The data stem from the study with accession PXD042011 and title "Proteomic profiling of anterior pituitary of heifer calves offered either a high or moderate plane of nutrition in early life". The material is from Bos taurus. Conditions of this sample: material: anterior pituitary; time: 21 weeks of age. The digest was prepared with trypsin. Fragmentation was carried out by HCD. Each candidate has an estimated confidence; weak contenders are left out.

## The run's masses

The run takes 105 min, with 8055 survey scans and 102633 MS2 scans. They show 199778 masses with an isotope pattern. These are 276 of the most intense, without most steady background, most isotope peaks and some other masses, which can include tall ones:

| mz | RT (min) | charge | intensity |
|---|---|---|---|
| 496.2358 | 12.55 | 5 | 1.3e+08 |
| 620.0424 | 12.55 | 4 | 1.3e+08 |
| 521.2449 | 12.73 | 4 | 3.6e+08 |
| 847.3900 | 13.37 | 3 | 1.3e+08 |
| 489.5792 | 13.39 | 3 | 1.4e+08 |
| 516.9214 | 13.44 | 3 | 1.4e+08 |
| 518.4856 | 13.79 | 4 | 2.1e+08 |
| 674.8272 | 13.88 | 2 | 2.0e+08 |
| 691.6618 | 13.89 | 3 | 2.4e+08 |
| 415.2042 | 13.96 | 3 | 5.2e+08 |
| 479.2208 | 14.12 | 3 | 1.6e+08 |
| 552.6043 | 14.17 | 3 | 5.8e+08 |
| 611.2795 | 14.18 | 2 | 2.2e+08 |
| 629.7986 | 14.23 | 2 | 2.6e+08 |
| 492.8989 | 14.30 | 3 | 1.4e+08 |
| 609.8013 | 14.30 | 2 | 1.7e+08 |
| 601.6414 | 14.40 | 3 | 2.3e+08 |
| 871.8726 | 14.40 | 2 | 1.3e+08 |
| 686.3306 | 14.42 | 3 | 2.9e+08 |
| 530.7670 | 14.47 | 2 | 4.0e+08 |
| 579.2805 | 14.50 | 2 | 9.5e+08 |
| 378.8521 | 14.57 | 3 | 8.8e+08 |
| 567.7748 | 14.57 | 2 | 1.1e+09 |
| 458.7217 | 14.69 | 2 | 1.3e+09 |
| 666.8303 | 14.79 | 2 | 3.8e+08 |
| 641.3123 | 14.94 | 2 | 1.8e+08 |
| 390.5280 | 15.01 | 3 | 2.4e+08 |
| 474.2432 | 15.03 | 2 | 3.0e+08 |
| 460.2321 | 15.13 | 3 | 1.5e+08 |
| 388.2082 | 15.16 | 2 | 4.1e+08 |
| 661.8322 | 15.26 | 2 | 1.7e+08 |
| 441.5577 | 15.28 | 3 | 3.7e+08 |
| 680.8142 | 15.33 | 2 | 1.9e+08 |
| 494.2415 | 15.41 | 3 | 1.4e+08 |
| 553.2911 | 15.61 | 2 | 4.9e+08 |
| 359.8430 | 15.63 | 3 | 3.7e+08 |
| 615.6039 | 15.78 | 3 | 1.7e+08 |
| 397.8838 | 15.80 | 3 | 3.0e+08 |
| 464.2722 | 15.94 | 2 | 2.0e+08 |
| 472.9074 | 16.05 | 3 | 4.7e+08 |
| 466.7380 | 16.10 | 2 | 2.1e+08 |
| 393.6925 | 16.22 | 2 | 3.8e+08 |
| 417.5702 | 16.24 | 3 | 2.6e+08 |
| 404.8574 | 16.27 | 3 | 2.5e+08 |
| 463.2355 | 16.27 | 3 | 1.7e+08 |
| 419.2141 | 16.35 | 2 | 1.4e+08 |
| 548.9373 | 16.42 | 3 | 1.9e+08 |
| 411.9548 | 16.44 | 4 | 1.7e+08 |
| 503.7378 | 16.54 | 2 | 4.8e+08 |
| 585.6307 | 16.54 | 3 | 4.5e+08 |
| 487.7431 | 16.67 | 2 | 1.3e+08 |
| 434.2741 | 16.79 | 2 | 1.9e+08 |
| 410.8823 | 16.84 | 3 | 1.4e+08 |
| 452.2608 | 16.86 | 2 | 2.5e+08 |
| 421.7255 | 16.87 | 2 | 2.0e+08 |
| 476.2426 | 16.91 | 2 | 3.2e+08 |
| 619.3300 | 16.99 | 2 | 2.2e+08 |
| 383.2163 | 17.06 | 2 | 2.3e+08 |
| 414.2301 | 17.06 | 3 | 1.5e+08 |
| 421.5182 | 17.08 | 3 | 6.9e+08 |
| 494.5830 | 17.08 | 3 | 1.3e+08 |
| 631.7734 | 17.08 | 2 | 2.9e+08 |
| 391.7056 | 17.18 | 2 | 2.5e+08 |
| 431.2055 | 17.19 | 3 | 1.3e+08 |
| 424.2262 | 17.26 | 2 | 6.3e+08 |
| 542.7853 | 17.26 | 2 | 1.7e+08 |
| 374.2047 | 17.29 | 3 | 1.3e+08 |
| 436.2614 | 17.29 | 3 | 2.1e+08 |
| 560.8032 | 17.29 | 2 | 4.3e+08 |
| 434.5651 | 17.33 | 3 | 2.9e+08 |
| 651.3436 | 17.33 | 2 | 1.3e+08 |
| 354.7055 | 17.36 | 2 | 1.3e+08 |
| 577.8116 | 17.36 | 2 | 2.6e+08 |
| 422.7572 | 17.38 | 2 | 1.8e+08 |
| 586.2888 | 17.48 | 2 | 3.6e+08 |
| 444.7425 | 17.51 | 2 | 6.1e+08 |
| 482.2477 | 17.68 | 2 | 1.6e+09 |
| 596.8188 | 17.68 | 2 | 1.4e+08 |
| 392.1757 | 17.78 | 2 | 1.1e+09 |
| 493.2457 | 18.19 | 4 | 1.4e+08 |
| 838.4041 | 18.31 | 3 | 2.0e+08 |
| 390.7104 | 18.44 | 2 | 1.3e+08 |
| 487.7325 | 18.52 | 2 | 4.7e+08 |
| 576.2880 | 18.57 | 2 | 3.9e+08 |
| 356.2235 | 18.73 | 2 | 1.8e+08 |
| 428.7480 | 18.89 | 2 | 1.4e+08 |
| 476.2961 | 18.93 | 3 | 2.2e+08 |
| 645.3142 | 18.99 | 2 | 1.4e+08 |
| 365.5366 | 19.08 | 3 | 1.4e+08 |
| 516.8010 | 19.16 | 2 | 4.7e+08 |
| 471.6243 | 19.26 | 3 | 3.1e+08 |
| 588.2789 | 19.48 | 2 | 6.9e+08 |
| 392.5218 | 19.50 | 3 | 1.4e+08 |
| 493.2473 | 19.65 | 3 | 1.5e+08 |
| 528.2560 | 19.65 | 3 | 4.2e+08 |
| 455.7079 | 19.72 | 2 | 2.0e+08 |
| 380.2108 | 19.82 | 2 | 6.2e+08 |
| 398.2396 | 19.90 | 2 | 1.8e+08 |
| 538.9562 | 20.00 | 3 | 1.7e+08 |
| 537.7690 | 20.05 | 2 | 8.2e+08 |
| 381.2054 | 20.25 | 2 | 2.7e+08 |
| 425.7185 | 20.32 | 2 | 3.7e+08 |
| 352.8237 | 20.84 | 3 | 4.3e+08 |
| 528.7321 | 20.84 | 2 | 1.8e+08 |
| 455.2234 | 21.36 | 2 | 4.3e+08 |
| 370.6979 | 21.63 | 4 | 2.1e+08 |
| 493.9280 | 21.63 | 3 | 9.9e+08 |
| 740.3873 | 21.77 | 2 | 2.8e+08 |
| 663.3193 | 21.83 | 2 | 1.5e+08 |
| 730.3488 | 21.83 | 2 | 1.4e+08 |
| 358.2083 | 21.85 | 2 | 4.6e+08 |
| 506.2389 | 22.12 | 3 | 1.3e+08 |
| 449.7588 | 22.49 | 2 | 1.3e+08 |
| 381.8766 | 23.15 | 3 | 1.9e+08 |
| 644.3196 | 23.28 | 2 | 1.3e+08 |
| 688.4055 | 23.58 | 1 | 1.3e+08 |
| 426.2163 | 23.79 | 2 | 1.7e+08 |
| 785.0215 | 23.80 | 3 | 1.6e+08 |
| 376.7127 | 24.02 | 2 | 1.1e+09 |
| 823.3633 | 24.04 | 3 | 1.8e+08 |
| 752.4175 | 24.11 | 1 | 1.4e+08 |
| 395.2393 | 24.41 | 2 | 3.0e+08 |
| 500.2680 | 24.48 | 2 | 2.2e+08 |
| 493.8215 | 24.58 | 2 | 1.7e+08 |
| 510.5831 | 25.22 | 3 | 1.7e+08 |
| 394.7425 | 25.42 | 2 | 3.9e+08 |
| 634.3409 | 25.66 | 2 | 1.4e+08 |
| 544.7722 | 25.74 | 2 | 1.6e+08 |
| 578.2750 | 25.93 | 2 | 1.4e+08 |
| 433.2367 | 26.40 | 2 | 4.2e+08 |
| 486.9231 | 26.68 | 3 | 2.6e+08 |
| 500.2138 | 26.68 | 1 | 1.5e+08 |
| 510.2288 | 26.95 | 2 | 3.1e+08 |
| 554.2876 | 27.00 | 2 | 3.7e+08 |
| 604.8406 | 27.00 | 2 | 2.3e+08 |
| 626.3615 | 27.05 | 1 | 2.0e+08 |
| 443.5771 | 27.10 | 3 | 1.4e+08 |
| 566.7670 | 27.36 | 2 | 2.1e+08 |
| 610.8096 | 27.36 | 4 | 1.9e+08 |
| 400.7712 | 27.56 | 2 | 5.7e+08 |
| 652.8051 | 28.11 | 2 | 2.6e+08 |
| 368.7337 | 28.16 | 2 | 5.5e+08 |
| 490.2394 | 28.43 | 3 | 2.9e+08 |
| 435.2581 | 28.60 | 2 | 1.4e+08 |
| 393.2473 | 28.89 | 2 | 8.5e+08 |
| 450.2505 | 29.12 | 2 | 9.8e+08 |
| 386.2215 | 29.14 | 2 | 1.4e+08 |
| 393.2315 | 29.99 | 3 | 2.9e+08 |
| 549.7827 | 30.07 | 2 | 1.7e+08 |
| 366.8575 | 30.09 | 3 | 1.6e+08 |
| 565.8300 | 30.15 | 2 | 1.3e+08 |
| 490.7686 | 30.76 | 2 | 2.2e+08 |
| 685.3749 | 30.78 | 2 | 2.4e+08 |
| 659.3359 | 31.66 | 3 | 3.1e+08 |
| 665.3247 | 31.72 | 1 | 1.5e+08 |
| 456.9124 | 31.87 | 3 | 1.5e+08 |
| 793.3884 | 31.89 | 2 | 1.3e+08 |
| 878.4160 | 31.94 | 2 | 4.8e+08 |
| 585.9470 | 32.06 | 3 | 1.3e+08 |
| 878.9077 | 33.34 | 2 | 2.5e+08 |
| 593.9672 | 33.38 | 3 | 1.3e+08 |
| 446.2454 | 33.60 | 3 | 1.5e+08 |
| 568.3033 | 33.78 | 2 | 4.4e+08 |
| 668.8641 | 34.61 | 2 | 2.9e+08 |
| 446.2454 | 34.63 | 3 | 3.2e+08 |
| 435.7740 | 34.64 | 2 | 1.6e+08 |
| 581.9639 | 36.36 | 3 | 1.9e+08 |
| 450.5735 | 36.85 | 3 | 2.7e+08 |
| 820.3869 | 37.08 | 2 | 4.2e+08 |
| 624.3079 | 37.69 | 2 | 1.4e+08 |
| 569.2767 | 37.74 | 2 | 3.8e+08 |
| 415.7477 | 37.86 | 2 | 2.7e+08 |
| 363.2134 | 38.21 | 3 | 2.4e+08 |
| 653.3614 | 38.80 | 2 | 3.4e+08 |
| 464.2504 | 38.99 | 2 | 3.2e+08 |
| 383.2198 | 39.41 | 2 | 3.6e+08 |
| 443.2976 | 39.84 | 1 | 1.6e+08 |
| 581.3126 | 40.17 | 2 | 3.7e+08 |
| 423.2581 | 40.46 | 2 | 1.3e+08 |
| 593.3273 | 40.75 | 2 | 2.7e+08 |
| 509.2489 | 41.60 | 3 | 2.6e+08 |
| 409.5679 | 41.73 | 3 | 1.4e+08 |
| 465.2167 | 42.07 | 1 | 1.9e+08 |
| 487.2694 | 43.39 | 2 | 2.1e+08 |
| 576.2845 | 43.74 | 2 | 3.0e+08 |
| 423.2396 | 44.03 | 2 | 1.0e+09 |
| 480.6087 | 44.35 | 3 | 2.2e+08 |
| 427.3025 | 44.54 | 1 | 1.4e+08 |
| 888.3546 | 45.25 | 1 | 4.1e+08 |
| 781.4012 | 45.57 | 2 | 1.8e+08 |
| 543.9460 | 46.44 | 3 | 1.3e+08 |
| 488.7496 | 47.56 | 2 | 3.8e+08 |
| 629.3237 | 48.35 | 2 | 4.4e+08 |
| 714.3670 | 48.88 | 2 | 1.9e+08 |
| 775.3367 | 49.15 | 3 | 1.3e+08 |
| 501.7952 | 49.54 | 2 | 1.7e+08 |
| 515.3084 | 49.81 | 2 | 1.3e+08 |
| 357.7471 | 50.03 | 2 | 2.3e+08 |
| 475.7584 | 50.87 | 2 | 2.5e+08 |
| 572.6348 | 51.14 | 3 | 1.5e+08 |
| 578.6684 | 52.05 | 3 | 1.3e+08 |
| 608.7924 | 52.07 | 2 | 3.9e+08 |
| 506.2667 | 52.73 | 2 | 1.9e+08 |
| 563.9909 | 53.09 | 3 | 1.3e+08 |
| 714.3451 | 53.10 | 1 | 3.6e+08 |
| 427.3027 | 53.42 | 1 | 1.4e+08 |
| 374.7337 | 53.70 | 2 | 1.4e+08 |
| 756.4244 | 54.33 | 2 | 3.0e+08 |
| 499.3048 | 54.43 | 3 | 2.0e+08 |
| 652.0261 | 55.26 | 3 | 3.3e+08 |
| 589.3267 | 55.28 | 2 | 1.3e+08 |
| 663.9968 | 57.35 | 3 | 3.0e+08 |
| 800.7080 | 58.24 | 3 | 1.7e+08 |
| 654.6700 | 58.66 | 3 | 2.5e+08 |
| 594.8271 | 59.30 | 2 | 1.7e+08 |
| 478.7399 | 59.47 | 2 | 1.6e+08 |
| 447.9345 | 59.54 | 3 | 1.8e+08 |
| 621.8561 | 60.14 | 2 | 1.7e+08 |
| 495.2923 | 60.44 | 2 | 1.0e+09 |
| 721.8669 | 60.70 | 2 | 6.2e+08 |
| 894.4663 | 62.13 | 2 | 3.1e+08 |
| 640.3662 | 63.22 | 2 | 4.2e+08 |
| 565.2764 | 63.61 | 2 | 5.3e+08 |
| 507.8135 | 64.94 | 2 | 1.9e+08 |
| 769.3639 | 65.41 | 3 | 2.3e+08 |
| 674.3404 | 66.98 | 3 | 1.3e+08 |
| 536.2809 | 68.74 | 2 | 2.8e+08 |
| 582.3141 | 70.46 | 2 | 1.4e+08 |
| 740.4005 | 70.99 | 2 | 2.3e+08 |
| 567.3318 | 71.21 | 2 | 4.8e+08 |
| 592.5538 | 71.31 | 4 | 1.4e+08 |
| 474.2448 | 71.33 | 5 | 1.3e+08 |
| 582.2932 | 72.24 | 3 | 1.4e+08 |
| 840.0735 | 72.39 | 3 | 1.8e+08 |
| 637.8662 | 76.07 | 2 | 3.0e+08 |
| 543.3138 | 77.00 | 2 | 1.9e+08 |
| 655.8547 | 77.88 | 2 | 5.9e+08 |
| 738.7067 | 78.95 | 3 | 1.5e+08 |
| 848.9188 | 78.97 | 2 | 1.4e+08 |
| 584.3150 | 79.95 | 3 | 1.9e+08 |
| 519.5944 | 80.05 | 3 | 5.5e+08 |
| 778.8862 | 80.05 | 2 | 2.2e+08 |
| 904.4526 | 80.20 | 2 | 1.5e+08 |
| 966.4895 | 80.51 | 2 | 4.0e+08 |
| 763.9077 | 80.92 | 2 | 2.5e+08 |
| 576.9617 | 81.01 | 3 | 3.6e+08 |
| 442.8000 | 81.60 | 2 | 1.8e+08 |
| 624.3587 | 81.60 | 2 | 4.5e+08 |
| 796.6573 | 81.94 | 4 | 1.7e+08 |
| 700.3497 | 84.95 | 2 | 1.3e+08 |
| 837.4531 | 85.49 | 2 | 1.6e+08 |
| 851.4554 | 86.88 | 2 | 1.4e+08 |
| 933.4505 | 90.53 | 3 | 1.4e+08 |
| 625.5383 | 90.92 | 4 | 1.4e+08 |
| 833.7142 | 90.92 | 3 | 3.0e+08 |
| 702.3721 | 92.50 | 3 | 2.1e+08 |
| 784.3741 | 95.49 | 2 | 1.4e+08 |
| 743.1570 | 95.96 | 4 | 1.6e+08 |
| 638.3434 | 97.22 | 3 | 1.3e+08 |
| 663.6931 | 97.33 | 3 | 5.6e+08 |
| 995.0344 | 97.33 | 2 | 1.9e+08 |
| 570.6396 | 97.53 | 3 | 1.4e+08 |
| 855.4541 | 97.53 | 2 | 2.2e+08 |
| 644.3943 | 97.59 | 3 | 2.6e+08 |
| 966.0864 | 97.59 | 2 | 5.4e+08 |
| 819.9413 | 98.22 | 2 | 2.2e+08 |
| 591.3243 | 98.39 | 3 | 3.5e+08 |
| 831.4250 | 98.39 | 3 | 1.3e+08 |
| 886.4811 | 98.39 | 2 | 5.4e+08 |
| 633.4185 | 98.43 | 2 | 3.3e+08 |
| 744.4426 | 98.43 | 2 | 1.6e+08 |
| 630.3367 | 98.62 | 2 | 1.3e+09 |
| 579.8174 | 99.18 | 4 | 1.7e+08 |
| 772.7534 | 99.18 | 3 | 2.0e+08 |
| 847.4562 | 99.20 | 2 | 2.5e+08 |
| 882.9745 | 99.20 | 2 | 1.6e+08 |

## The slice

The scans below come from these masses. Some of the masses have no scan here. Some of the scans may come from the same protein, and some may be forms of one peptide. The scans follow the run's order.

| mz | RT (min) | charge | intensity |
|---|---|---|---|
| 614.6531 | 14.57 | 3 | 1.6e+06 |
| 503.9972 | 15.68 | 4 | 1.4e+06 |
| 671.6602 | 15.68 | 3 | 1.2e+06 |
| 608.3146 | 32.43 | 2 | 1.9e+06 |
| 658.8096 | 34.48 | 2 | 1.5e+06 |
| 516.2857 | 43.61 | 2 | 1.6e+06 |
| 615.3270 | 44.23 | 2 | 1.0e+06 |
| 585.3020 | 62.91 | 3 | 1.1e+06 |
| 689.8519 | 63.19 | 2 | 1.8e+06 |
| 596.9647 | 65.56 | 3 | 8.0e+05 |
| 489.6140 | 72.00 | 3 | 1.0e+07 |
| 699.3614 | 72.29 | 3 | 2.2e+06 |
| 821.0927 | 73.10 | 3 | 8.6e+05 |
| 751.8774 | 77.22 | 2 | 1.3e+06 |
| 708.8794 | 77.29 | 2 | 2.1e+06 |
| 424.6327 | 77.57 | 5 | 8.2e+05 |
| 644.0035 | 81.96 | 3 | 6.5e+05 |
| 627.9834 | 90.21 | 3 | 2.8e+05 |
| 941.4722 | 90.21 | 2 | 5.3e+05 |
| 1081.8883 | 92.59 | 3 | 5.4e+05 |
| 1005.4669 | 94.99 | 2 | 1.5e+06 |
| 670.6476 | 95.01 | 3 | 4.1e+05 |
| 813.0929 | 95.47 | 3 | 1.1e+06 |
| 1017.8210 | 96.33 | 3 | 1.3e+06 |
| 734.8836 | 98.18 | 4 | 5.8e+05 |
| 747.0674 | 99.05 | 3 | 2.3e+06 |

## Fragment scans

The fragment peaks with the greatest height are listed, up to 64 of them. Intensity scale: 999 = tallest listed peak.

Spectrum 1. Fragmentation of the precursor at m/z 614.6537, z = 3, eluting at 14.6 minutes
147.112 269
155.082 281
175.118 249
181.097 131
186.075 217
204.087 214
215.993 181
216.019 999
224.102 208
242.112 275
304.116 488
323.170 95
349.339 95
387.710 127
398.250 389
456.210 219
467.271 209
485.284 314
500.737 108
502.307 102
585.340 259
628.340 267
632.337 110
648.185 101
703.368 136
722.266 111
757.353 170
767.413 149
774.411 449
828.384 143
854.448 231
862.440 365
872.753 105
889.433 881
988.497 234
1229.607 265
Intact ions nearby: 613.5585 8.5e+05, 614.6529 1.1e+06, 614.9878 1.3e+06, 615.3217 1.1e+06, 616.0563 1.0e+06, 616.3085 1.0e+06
Top hit: RAVASQPGSVDAAERAEK
Reliability: 0.99
Other contenders: none close
Explained peaks:
mz,ion
889.43,y8+
774.41,y7+
398.25,b4+
485.28,b5+
155.08,internal-PG
242.11,internal-PGS
147.11,y1+
1229.61,y12+
988.50,y9+
854.45,b9+
456.21,internal-PGSVD
467.27,b5-H2O+
224.10,internal-PGS-H2O
767.41,b8+
703.37,y6+
387.71,y7++
632.34,y5+

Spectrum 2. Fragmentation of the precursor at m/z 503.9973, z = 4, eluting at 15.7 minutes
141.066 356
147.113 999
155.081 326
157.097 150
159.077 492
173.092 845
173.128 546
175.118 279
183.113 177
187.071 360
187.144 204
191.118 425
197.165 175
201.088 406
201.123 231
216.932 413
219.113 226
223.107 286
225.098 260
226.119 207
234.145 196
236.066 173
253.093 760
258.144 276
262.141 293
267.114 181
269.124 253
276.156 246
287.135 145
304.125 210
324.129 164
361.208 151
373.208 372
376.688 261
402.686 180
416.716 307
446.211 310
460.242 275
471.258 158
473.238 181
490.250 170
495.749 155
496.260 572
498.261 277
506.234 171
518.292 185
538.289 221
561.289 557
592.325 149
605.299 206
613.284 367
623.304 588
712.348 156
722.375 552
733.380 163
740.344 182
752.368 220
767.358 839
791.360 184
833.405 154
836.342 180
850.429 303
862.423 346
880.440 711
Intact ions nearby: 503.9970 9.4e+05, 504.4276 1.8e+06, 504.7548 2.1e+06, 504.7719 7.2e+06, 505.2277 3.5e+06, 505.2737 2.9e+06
Top hit: AEGETEVKKEEAVDTYSK
Reliability: 0.90
Other contenders: none close
Explained peaks:
mz,ion
147.11,y1+
173.09,a2+
201.09,b2+
613.28,y5+
498.26,y4+
234.15,y2+
712.35,y6+
Probably co-isolated: KINDYVEK/2 at m/z 504.77, with y2+ 276.16, b4+ 471.26, y4+ 538.29, y6+ 767.36, y7+ 880.44

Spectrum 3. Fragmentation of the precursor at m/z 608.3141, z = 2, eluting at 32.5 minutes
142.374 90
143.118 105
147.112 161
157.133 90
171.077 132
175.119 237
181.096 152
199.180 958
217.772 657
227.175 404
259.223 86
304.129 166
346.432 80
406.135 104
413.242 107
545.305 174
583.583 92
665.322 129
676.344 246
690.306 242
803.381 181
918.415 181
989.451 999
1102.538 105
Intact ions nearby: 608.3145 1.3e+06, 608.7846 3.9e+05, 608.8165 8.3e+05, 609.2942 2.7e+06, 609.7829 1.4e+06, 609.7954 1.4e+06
Top hit: IIADLEEEQR
Reliability: 0.99
Other contenders: none close
Explained peaks:
mz,ion
989.45,y8+
199.18,a2+
227.18,b2+
690.31,y5+
175.12,y1+
918.42,y7+
803.38,y6+
413.24,b4+
1102.54,y9+

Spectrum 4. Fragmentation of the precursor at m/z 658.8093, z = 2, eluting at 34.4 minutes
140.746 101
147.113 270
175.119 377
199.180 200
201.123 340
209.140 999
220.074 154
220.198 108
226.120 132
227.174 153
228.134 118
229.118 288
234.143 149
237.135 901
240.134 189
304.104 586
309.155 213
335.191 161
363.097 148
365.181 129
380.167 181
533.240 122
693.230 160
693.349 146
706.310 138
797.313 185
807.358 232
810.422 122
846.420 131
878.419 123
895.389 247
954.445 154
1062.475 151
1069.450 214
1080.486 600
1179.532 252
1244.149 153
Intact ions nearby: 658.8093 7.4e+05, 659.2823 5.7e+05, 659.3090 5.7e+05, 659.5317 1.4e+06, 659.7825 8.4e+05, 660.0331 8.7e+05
Top hit: HVSDWLDETSK
Reliability: 0.99
Other contenders: none close
Explained peaks:
mz,ion
209.14,a2+
237.14,b2+
1080.49,y9+
201.12,internal-LD-CO
229.12,internal-LD
147.11,y1+
1179.53,y10+
335.19,y3+
1062.48,y9-H2O+
234.14,y2+
878.42,y7+
533.24,b9-H2O++

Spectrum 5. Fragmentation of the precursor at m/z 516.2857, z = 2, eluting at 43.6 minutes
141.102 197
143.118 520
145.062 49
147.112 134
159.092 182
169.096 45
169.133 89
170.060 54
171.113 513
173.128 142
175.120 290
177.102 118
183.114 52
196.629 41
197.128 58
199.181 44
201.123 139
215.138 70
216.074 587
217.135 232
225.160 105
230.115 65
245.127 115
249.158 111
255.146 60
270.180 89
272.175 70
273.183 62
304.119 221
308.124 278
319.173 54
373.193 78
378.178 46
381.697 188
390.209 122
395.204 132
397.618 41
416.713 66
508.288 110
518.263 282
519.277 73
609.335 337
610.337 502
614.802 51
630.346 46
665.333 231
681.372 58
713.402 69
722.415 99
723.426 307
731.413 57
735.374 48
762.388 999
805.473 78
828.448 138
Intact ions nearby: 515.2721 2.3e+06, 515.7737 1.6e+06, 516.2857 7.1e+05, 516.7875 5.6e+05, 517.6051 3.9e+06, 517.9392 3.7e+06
Top hit: GIVPFQAGSR
Reliability: 0.99
Other contenders: none close
Explained peaks:
mz,ion
762.39,y7+
143.12,a2+
171.11,b2+
175.12,y1+
518.26,y5+
665.33,y6+
381.70,y7++
390.21,y4+
245.13,y2-NH3+
270.18,b3+
713.40,b7+
319.17,y3+
Probably co-isolated: SGYITIGYR/2 at m/z 515.27, with b2+ 145.06, b3+ 308.12, y3+ 395.20, y4+ 508.29, y5+ 609.34, y6+ 722.42

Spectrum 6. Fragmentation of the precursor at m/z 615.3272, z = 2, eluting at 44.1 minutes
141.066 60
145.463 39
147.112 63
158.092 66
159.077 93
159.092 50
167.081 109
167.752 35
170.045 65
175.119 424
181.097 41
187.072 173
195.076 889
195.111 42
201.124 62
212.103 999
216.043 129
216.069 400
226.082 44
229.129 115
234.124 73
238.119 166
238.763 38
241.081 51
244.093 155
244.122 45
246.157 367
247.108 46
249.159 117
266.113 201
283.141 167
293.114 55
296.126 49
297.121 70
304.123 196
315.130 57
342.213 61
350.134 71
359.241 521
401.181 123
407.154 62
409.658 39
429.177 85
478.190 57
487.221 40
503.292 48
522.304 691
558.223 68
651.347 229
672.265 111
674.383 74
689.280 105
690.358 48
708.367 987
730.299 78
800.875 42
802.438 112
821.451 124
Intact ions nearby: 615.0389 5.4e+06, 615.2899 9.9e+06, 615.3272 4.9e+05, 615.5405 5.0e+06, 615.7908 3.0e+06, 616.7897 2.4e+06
Top hit: ENALQDTVLAR
Reliability: 0.99
Other contenders: none close
Explained peaks:
mz,ion
359.24,y3+
175.12,y1+
246.16,y2+
244.09,b2+
229.13,y2-NH3+
802.44,y7+
674.38,y6+
297.12,b3-H2O+
158.09,y1-NH3+
342.21,y3-NH3+
315.13,b3+
226.08,b2-H2O+

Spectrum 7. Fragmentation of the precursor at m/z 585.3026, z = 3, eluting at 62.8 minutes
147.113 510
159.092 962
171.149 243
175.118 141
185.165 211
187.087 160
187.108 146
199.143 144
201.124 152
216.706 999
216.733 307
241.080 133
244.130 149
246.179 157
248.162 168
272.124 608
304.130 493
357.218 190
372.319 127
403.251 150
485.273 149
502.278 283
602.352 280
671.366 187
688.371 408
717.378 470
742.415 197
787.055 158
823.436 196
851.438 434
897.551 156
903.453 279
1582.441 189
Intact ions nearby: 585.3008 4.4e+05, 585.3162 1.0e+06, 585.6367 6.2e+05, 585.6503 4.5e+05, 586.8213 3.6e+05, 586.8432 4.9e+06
Top hit: RPTFVSYWDVEQVK
Reliability: 0.99
Other contenders: none close
Explained peaks:
mz,ion
159.09,W immonium
147.11,y1+
717.38,y6+
851.44,b7+
688.37,b6+
502.28,b4+
602.35,y5+
903.45,y7+
357.22,y3-NH3+
246.18,y2+
485.27,y4-H2O+
187.11,internal-VS

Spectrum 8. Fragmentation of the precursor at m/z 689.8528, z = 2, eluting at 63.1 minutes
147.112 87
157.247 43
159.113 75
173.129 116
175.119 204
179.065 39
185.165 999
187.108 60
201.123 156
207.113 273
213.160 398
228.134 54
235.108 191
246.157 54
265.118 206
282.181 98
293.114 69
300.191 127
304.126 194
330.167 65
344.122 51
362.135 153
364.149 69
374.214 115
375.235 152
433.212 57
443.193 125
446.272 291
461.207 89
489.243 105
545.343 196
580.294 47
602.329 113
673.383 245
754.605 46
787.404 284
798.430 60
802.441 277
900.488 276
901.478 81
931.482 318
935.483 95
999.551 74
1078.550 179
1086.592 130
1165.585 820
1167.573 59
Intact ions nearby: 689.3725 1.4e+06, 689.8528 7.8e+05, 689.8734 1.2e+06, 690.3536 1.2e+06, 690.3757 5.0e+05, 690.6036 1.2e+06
Top hit: EYSVLNAIDQAR
Reliability: 0.99
Other contenders: none close
Explained peaks:
mz,ion
787.40,y7+
900.49,y8+
265.12,a2+
175.12,y1+
362.14,b3-H2O+
1086.59,y10+
374.21,y3+
602.33,y5+
489.24,y4+
461.21,b4-H2O+
999.55,y9+
293.11,b2+
246.16,y2+
Probably co-isolated: VISFEEQVASIR/2 at m/z 689.37, with b2+ 213.16, b3+ 300.19, y3+ 375.24, y4+ 446.27, y5+ 545.34, y7+ 802.44, y8+ 931.48, y9+ 1078.55, y10+ 1165.59

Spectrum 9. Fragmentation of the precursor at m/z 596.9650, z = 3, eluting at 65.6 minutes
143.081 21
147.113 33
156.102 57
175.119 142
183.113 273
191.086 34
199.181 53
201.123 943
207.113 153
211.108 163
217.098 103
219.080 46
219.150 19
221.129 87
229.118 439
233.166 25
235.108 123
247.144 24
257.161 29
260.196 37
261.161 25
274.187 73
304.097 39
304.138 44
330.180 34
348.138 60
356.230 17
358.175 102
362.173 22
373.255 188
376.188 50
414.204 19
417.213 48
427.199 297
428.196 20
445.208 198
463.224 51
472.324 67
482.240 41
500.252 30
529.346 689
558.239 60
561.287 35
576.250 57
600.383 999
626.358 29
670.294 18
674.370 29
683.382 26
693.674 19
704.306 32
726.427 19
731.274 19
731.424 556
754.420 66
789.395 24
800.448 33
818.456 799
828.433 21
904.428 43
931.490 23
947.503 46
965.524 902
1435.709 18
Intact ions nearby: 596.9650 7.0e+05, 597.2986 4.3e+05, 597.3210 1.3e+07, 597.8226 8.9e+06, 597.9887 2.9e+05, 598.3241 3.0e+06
Top hit: LRDLQGAMDDLDADLK
Reliability: 0.90
Other contenders: none close
Explained peaks:
mz,ion
754.42,b7+
904.43,y8+
260.20,y2+
561.29,y5+
147.11,y1+
626.36,b5+
674.37,y6+
683.38,b6+
789.40,y7+
726.43,a7+
Probably co-isolated: EVFSMAGVVVR/2 at m/z 597.32, with y1+ 175.12, b2+ 229.12, y2+ 274.19, y3+ 373.26, b3+ 376.19, y4+ 472.32, y5+ 529.35, y6+ 600.38, y7+ 731.42, y8+ 818.46, y9+ 965.52

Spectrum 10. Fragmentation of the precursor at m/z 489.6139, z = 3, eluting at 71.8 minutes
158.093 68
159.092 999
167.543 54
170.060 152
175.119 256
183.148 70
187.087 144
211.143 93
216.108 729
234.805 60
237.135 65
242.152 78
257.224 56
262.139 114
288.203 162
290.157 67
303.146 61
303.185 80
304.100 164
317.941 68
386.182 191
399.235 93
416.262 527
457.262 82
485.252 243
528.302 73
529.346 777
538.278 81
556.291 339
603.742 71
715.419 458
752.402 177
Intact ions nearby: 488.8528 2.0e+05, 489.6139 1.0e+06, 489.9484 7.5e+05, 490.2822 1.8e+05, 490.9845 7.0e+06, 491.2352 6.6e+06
Top hit: FTHVAPVWLQLR
Reliability: 0.99
Other contenders: none close
Explained peaks:
mz,ion
159.09,W immonium
529.35,y4+
416.26,y3+
715.42,y5+
556.29,b5+
175.12,y1+
485.25,b4+
386.18,b3+
752.40,b7+
288.20,y2+
399.24,y3-NH3+
538.28,b5-H2O+
242.15,internal-LQ
158.09,y1-NH3+
237.14,internal-HV

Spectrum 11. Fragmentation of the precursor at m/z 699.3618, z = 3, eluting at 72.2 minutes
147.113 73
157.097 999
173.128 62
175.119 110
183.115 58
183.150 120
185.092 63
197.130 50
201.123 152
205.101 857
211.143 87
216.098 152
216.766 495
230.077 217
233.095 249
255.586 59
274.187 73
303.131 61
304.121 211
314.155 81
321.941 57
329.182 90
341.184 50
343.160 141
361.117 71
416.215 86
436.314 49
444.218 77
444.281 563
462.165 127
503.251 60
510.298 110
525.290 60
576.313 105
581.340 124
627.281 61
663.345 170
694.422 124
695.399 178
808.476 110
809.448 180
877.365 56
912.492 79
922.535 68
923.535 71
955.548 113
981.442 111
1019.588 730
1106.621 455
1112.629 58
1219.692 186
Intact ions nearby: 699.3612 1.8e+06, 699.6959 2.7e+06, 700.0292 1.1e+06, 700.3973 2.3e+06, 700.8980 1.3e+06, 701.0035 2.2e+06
Top hit: TMNDLSSQLSPLDLHPSLK
Reliability: 0.99
Other contenders: none close
Explained peaks:
mz,ion
157.10,internal-SP-CO
205.10,a2+
1019.59,y9+
444.28,y4+
1106.62,y10+
233.10,b2+
230.08,internal-ND
1219.69,y11+
809.45,y7+
201.12,internal-LS
216.10,internal-SQ
343.16,internal-NDL
462.17,b4+
694.42,y6+
581.34,y5+
183.15,internal-PL-CO
510.30,y9++
576.31,internal-PLDLH
329.18,internal-SQL
211.14,internal-PL
416.22,internal-LSSQ
147.11,y1+
361.12,internal-MND
923.54,y8+ M+1
922.54,y8+
185.09,internal-SP
173.13,internal-LS-CO
303.13,internal-SSQ
877.37,b8+

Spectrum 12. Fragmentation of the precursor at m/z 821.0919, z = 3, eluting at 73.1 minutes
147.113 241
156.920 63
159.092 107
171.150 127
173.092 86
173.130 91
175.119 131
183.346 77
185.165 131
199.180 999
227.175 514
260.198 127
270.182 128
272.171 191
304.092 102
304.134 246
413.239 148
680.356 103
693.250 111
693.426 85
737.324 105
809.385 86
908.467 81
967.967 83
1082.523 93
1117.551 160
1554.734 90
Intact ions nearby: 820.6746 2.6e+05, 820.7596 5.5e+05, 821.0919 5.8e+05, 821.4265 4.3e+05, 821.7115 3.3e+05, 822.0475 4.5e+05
Top hit: IIADLEEEQRNLQVEYEQLK as its M+1 isotope
Reliability: 0.90
Other contenders: none close
Explained peaks:
mz,ion
199.18,a2+
227.18,b2+
147.11,y1+
1117.55,y18++
413.24,b4+
260.20,y2+
680.36,y5+
967.97,y15++
908.47,y7+

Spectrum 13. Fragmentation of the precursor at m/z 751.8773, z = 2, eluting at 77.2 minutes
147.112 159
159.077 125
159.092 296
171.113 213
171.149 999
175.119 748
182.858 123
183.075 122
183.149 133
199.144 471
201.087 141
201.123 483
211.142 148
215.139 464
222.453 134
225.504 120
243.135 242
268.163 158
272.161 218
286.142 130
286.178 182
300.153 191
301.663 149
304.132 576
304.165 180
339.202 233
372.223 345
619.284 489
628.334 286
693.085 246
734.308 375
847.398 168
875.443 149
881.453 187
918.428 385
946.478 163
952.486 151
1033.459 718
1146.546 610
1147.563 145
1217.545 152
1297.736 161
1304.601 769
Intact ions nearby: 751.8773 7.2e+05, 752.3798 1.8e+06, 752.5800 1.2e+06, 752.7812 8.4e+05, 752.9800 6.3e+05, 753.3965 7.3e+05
Top hit: VVSALDALDWEER
Reliability: 0.99
Other contenders: none close
Explained peaks:
mz,ion
171.15,a2+
1304.60,y11+
175.12,y1+
1033.46,y8+
1146.55,y9+
619.28,y4+
199.14,b2+
918.43,y7+
734.31,y5+
159.09,W immonium
339.20,b4-H2O+
272.16,internal-SAL
300.15,internal-ALD
286.18,b3+
304.17,y2+
847.40,y6+
268.16,b3-H2O+
159.08,internal-SA

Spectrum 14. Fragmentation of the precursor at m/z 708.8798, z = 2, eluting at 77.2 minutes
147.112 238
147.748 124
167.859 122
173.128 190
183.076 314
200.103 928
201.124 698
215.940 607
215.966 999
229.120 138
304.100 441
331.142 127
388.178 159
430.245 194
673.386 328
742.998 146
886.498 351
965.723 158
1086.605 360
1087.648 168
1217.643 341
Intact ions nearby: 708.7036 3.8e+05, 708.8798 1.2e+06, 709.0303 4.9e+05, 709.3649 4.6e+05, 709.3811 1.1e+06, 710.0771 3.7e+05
Top hit: AQMSLNVLNDLAK
Reliability: 0.90
Other contenders: none close
Explained peaks:
mz,ion
200.10,b2+
201.12,y2-NH3+
1086.61,y10+
886.50,y8+
1217.64,y11+
673.39,y6+
183.08,b2-NH3+
147.11,y1+
331.14,b3+

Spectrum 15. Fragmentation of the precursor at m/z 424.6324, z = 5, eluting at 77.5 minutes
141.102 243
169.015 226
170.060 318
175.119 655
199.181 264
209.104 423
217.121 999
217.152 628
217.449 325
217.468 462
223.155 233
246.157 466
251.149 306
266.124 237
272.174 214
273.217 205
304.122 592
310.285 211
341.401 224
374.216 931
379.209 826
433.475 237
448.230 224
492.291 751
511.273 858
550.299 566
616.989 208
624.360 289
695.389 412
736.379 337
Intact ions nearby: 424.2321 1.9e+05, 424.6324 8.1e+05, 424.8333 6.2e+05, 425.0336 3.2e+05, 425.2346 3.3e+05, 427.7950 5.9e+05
Top hit: HAGLIHLLTHMAEALHQAR
Reliability: 0.99
Other contenders: none close
Explained peaks:
mz,ion
374.22,y3+
511.27,y4+
379.21,b4+
492.29,b5+
175.12,y1+
246.16,y2+
209.10,b2+
695.39,y6+
251.15,internal-IH
624.36,y5+
266.12,b3+
223.16,internal-IH-CO

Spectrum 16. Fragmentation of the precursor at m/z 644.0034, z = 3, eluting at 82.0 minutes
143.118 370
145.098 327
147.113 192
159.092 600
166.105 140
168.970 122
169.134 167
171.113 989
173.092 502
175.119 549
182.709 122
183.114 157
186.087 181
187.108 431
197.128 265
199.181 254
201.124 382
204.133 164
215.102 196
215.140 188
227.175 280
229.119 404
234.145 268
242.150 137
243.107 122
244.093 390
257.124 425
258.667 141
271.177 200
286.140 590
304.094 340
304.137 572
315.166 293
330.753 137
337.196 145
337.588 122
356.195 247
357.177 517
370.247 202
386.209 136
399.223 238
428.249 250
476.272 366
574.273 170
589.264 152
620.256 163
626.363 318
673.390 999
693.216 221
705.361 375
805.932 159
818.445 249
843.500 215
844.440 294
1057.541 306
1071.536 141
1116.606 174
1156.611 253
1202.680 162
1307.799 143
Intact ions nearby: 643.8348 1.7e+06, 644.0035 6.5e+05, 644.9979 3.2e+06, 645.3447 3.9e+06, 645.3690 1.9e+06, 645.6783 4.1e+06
Top hit: LDELNQTGQILLEQMGK
Reliability: 0.90
Other contenders: none close
Explained peaks:
mz,ion
187.11,y2-NH3+
229.12,b2+
201.12,a2+
705.36,y6+
818.45,y7+
147.11,y1+
1116.61,y10+
574.27,y5-H2O+
204.13,y2+

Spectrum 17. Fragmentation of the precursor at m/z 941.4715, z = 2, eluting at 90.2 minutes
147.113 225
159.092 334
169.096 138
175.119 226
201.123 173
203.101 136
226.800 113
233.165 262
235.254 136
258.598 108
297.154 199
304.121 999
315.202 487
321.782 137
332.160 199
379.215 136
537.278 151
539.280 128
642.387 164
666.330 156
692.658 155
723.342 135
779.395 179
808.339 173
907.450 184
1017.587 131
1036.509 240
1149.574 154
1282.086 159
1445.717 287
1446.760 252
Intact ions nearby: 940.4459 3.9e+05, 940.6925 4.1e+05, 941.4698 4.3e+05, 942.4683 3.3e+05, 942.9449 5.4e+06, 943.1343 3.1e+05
Top hit: TTFSPAQLEQLESAFGR
Reliability: 0.99
Other contenders: none close
Explained peaks:
mz,ion
1445.72,y13+
1036.51,y9+
175.12,y1+
332.16,b3-H2O+
297.15,internal-PAQ
907.45,y8+
779.40,y7+
666.33,y6+
1149.57,y10+
537.28,y5+
203.10,b2+
379.22,y3+
539.28,internal-PAQLE

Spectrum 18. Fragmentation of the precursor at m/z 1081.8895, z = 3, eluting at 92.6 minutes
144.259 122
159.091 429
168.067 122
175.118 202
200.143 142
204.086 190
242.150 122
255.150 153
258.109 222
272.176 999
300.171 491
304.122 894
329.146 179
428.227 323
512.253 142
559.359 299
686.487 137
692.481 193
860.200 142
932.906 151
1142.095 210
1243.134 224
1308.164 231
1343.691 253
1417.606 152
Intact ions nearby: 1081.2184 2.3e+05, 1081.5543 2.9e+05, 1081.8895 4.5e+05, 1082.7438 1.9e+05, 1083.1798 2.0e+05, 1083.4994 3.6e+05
Top hit: WIQEAETTVNVLADASQRENALQDTVLAR as its M+2 isotope
Reliability: 0.60
Other contenders: none close
Explained peaks:
mz,ion
272.18,a2+
300.17,b2+
159.09,W immonium
428.23,b3+
559.36,y5+
1243.13,y23++
258.11,internal-QE
1142.10,y21++
175.12,y1+
329.15,internal-QEA
242.15,internal-IQ

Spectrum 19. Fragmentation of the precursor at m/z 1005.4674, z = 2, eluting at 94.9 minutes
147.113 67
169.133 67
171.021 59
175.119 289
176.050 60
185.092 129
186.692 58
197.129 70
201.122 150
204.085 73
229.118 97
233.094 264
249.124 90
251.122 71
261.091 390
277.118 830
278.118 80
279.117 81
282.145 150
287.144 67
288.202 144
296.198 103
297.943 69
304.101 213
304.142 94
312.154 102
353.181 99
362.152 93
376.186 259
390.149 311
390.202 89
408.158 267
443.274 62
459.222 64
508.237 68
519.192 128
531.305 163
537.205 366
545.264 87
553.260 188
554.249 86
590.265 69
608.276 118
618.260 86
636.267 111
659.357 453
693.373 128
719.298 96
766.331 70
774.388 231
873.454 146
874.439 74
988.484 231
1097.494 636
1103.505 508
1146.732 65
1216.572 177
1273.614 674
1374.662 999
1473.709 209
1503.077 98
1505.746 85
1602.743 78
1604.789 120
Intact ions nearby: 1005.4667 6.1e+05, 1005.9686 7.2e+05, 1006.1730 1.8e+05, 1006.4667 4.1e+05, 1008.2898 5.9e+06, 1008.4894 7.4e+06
Top hit: EMFEVTGLDDVDQGWLR
Reliability: 0.99
Other contenders: none close
Explained peaks:
mz,ion
1374.66,y12+
277.12,internal-FE
1273.61,y11+
1103.51,y9+
659.36,y5+
261.09,b2+
537.21,b4+
390.15,b3-H2O+
175.12,y1+
408.16,b3+
233.09,a2+
376.19,internal-FEV
988.48,y8+
774.39,y6+
1473.71,y13+
531.31,y4+
201.12,internal-VT
873.45,y7+
288.20,y2+
519.19,b4-H2O+
608.28,a5+
636.27,b5+
229.12,internal-EV
719.30,b6-H2O+
249.12,internal-FE-CO
618.26,b5-H2O+
279.12,internal-MF
251.12,internal-MF-CO

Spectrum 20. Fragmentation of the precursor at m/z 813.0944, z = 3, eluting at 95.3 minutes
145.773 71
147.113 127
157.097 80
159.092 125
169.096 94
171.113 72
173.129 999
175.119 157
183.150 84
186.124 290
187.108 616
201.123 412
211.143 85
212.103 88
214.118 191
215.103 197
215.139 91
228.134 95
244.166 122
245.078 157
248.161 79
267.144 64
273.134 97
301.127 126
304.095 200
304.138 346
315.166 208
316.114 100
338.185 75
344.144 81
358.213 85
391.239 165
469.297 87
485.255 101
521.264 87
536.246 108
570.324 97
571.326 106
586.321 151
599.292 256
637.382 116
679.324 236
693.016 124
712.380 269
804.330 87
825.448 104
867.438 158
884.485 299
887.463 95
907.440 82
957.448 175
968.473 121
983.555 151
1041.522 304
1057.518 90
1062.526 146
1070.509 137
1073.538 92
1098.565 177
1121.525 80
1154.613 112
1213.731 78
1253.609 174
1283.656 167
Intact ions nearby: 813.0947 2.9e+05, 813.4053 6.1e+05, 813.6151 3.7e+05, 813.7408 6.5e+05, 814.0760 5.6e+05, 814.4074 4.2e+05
Top hit: RQALDQLSEIGQDVGQLLDNPK
Reliability: 0.99
Other contenders: none close
Explained peaks:
mz,ion
1041.52,b9+
884.49,y8+
712.38,b6+
1098.57,y10+
1283.66,y12+
586.32,y5+
983.56,y9+
147.11,y1+
244.17,y2+
1154.61,b10+
825.45,b7+
469.30,b4+
521.26,b9++
358.21,y3+

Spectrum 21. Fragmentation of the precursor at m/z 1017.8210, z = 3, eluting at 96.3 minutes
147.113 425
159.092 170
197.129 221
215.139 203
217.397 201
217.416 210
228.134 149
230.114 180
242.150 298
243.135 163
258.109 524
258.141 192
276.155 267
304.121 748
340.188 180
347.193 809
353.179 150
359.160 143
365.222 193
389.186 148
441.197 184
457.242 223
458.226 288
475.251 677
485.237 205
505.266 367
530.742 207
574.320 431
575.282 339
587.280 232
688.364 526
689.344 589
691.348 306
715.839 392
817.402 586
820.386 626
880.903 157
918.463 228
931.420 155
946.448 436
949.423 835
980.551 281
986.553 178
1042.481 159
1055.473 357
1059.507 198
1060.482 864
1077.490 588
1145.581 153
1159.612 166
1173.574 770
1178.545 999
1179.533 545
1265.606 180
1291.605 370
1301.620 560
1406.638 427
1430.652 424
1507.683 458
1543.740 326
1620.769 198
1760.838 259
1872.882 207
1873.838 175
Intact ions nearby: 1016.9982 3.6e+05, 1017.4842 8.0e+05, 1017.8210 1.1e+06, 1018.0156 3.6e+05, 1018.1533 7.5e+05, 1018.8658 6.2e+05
Top hit: RSTTELEENLQELTDLTQEMDVQAEK as its M+1 isotope
Reliability: 0.99
Other contenders: none close
Explained peaks:
mz,ion
1178.55,y10+
1060.48,b9+
949.42,y8+
347.19,y3+
1173.57,b10+
475.25,y4+
820.39,y7+
689.34,y6+
1077.49,y9+
817.40,b7+
1301.62,b11+
688.36,b6+
258.11,internal-QE
1507.68,y13+
946.45,b8+
574.32,y5+
1406.64,y12+
147.11,y1+
1430.65,b12+
715.84,b12++
1291.61,y11+
575.28,b5+
1543.74,b13+
242.15,internal-LQ
458.23,y4-NH3+
276.16,y2+
587.28,b10++
457.24,y4-H2O+
197.13,internal-LT-H2O
1872.88,b16+
530.74,b9++
485.24,internal-ENLQ
215.14,internal-LT
1620.77,y14+
258.14,y2-H2O+
230.11,internal-TQ
243.14,internal-EL
1042.48,b9-H2O+
931.42,y8-H2O+
1145.58,a10+
228.13,internal-NL

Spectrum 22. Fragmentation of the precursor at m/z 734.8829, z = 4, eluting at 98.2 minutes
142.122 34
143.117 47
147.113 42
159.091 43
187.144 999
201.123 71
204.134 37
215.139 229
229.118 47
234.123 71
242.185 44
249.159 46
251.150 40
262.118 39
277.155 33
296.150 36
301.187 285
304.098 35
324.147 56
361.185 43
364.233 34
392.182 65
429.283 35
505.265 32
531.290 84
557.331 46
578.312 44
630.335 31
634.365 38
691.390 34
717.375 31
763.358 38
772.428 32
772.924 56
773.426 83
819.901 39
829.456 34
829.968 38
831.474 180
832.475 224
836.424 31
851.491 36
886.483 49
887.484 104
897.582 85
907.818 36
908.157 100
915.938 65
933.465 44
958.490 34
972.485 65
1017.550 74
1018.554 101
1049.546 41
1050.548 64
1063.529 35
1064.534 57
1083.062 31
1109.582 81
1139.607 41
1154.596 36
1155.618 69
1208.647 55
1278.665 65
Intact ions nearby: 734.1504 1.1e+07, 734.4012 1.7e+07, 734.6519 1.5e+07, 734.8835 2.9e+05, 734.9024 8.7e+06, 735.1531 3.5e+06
Top hit: GGHPPAIQSLLNLLADNRYLTAEETDK
Reliability: 0.60
Other contenders: none close
Explained peaks:
mz,ion
1278.67,b24-H2O++
933.47,y16++
147.11,y1+
819.90,y14++
763.36,y13++
630.34,b7+

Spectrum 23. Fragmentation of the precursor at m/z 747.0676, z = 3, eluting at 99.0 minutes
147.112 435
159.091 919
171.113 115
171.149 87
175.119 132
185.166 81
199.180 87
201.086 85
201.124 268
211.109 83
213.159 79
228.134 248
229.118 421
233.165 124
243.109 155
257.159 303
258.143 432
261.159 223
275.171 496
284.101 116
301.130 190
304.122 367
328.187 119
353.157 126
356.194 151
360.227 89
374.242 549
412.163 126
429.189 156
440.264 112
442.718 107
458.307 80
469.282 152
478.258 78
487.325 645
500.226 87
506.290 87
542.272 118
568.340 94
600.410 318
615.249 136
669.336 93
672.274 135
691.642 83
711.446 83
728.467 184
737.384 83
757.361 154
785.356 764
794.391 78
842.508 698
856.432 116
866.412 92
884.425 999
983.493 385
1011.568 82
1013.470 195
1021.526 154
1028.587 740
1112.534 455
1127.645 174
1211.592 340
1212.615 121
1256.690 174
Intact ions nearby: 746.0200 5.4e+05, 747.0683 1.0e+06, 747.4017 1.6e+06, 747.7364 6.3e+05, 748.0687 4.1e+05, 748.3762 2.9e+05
Top hit: SQHFDGLVVEVWNQLLVQK
Reliability: 0.99
Other contenders: none close
Explained peaks:
mz,ion
884.43,b8+
159.09,W immonium
785.36,b7+
1028.59,y8+
842.51,y7+
487.33,y4+
374.24,y3+
275.17,y2+
1112.53,b10+
147.11,y1+
258.14,y2-NH3+
229.12,internal-VE
983.49,b9+
1211.59,b11+
600.41,y5+
257.16,y2-H2O+
201.12,internal-VE-CO
228.13,internal-VQ
301.13,internal-WN
728.47,y6+
1127.65,y9+
1256.69,y10+
429.19,internal-WNQ
243.11,internal-NQ
757.36,a7+
356.19,internal-NQL
615.25,b5+
672.27,b6+
353.16,b3+
328.19,internal-VVE
542.27,internal-WNQL
856.43,a8+
171.11,internal-GL
442.72,b8++
866.41,b8-H2O+
500.23,b4+
506.29,y8-NH3++
711.45,y6-NH3+
211.11,internal-VE-H2O
1011.57,y8-NH3+
185.17,internal-LV-CO
213.16,internal-LV

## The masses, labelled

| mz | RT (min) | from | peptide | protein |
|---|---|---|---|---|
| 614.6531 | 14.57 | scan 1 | RAVASQPGSVDAAERAEK | PANK4 |
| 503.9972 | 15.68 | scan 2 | AEGETEVKKEEAVDTYSK | STRBP |
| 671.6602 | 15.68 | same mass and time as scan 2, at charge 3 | AEGETEVKKEEAVDTYSK | STRBP |
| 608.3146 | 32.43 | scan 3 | IIADLEEEQR | UTRN |
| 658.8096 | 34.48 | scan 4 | HVSDWLDETSK | STRBP |
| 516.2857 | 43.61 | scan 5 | GIVPFQAGSR | ZC3HAV1 |
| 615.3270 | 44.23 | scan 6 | ENALQDTVLAR | UTRN |
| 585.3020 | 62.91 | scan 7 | RPTFVSYWDVEQVK | ZC3HAV1 |
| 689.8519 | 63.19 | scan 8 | EYSVLNAIDQAR | UTRN |
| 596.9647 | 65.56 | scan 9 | LRDLQGAMDDLDADLK | UTRN |
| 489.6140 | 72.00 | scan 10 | FTHVAPVWLQLR | CHID1 |
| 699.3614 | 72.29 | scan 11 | TMNDLSSQLSPLDLHPSLK | UTRN |
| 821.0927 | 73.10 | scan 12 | IIADLEEEQRNLQVEYEQLK as its M+1 isotope | UTRN |
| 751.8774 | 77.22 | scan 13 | VVSALDALDWEER | PANK4 |
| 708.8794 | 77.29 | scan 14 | AQMSLNVLNDLAK | UTRN |
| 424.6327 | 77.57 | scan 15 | HAGLIHLLTHMAEALHQAR | CHID1 |
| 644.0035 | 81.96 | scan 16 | LDELNQTGQILLEQMGK | UTRN |
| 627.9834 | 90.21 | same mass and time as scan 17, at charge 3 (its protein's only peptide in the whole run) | TTFSPAQLEQLESAFGR | PROP1 (rests on one peptide) |
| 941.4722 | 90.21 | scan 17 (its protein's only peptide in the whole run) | TTFSPAQLEQLESAFGR | PROP1 (rests on one peptide) |
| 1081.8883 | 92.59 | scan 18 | WIQEAETTVNVLADASQRENALQDTVLAR as its M+2 isotope (uncertain) | UTRN, if the peptide is right |
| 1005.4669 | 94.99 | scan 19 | EMFEVTGLDDVDQGWLR | CHID1 |
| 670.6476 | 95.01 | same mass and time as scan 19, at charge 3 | EMFEVTGLDDVDQGWLR | CHID1 |
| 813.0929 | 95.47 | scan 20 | RQALDQLSEIGQDVGQLLDNPK | UTRN |
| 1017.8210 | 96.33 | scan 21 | RSTTELEENLQELTDLTQEMDVQAEK as its M+1 isotope | UTRN |
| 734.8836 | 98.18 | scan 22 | GGHPPAIQSLLNLLADNRYLTAEETDK (uncertain) | NCOA5, if the peptide is right |
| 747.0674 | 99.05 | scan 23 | SQHFDGLVVEVWNQLLVQK | CHID1 |

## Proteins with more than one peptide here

- Scans 1 and 13: 2 peptides of 4'-phosphopantetheine phosphatase (PANK4, F1MLD0). These scans cover residues 462-479 and 584-596 of its 816 residues.
- Scans 2 and 4: 2 peptides of Spermatid perinuclear RNA-binding protein (STRBP, Q08E27). These scans cover residues 44-54 and 58-75 of its 672 residues.
- Scans 3, 6, 8, 9, 11, 12, 14, 16, 20 and 21: 10 peptides of Utrophin (UTRN, A0AAA9TJR2). These scans cover residues 589-610, 750-766, 935-947, 2115-2140, 2481-2491, 2618-2629, 2698-2713, 2756-2774 and 3271-3290 of its 3439 residues. Scan 18 may belong here too.
- Scans 5 and 7: 2 peptides of Zinc finger CCCH-type containing, antiviral 1 (ZC3HAV1, E1BCF8). These scans cover residues 638-647 and 672-685 of its 896 residues.
- Scans 10, 15, 19 and 23: 4 peptides of Chitinase domain-containing protein 1 (CHID1, Q5EAB4). These scans cover residues 103-114, 119-135 and 183-220 of its 393 residues.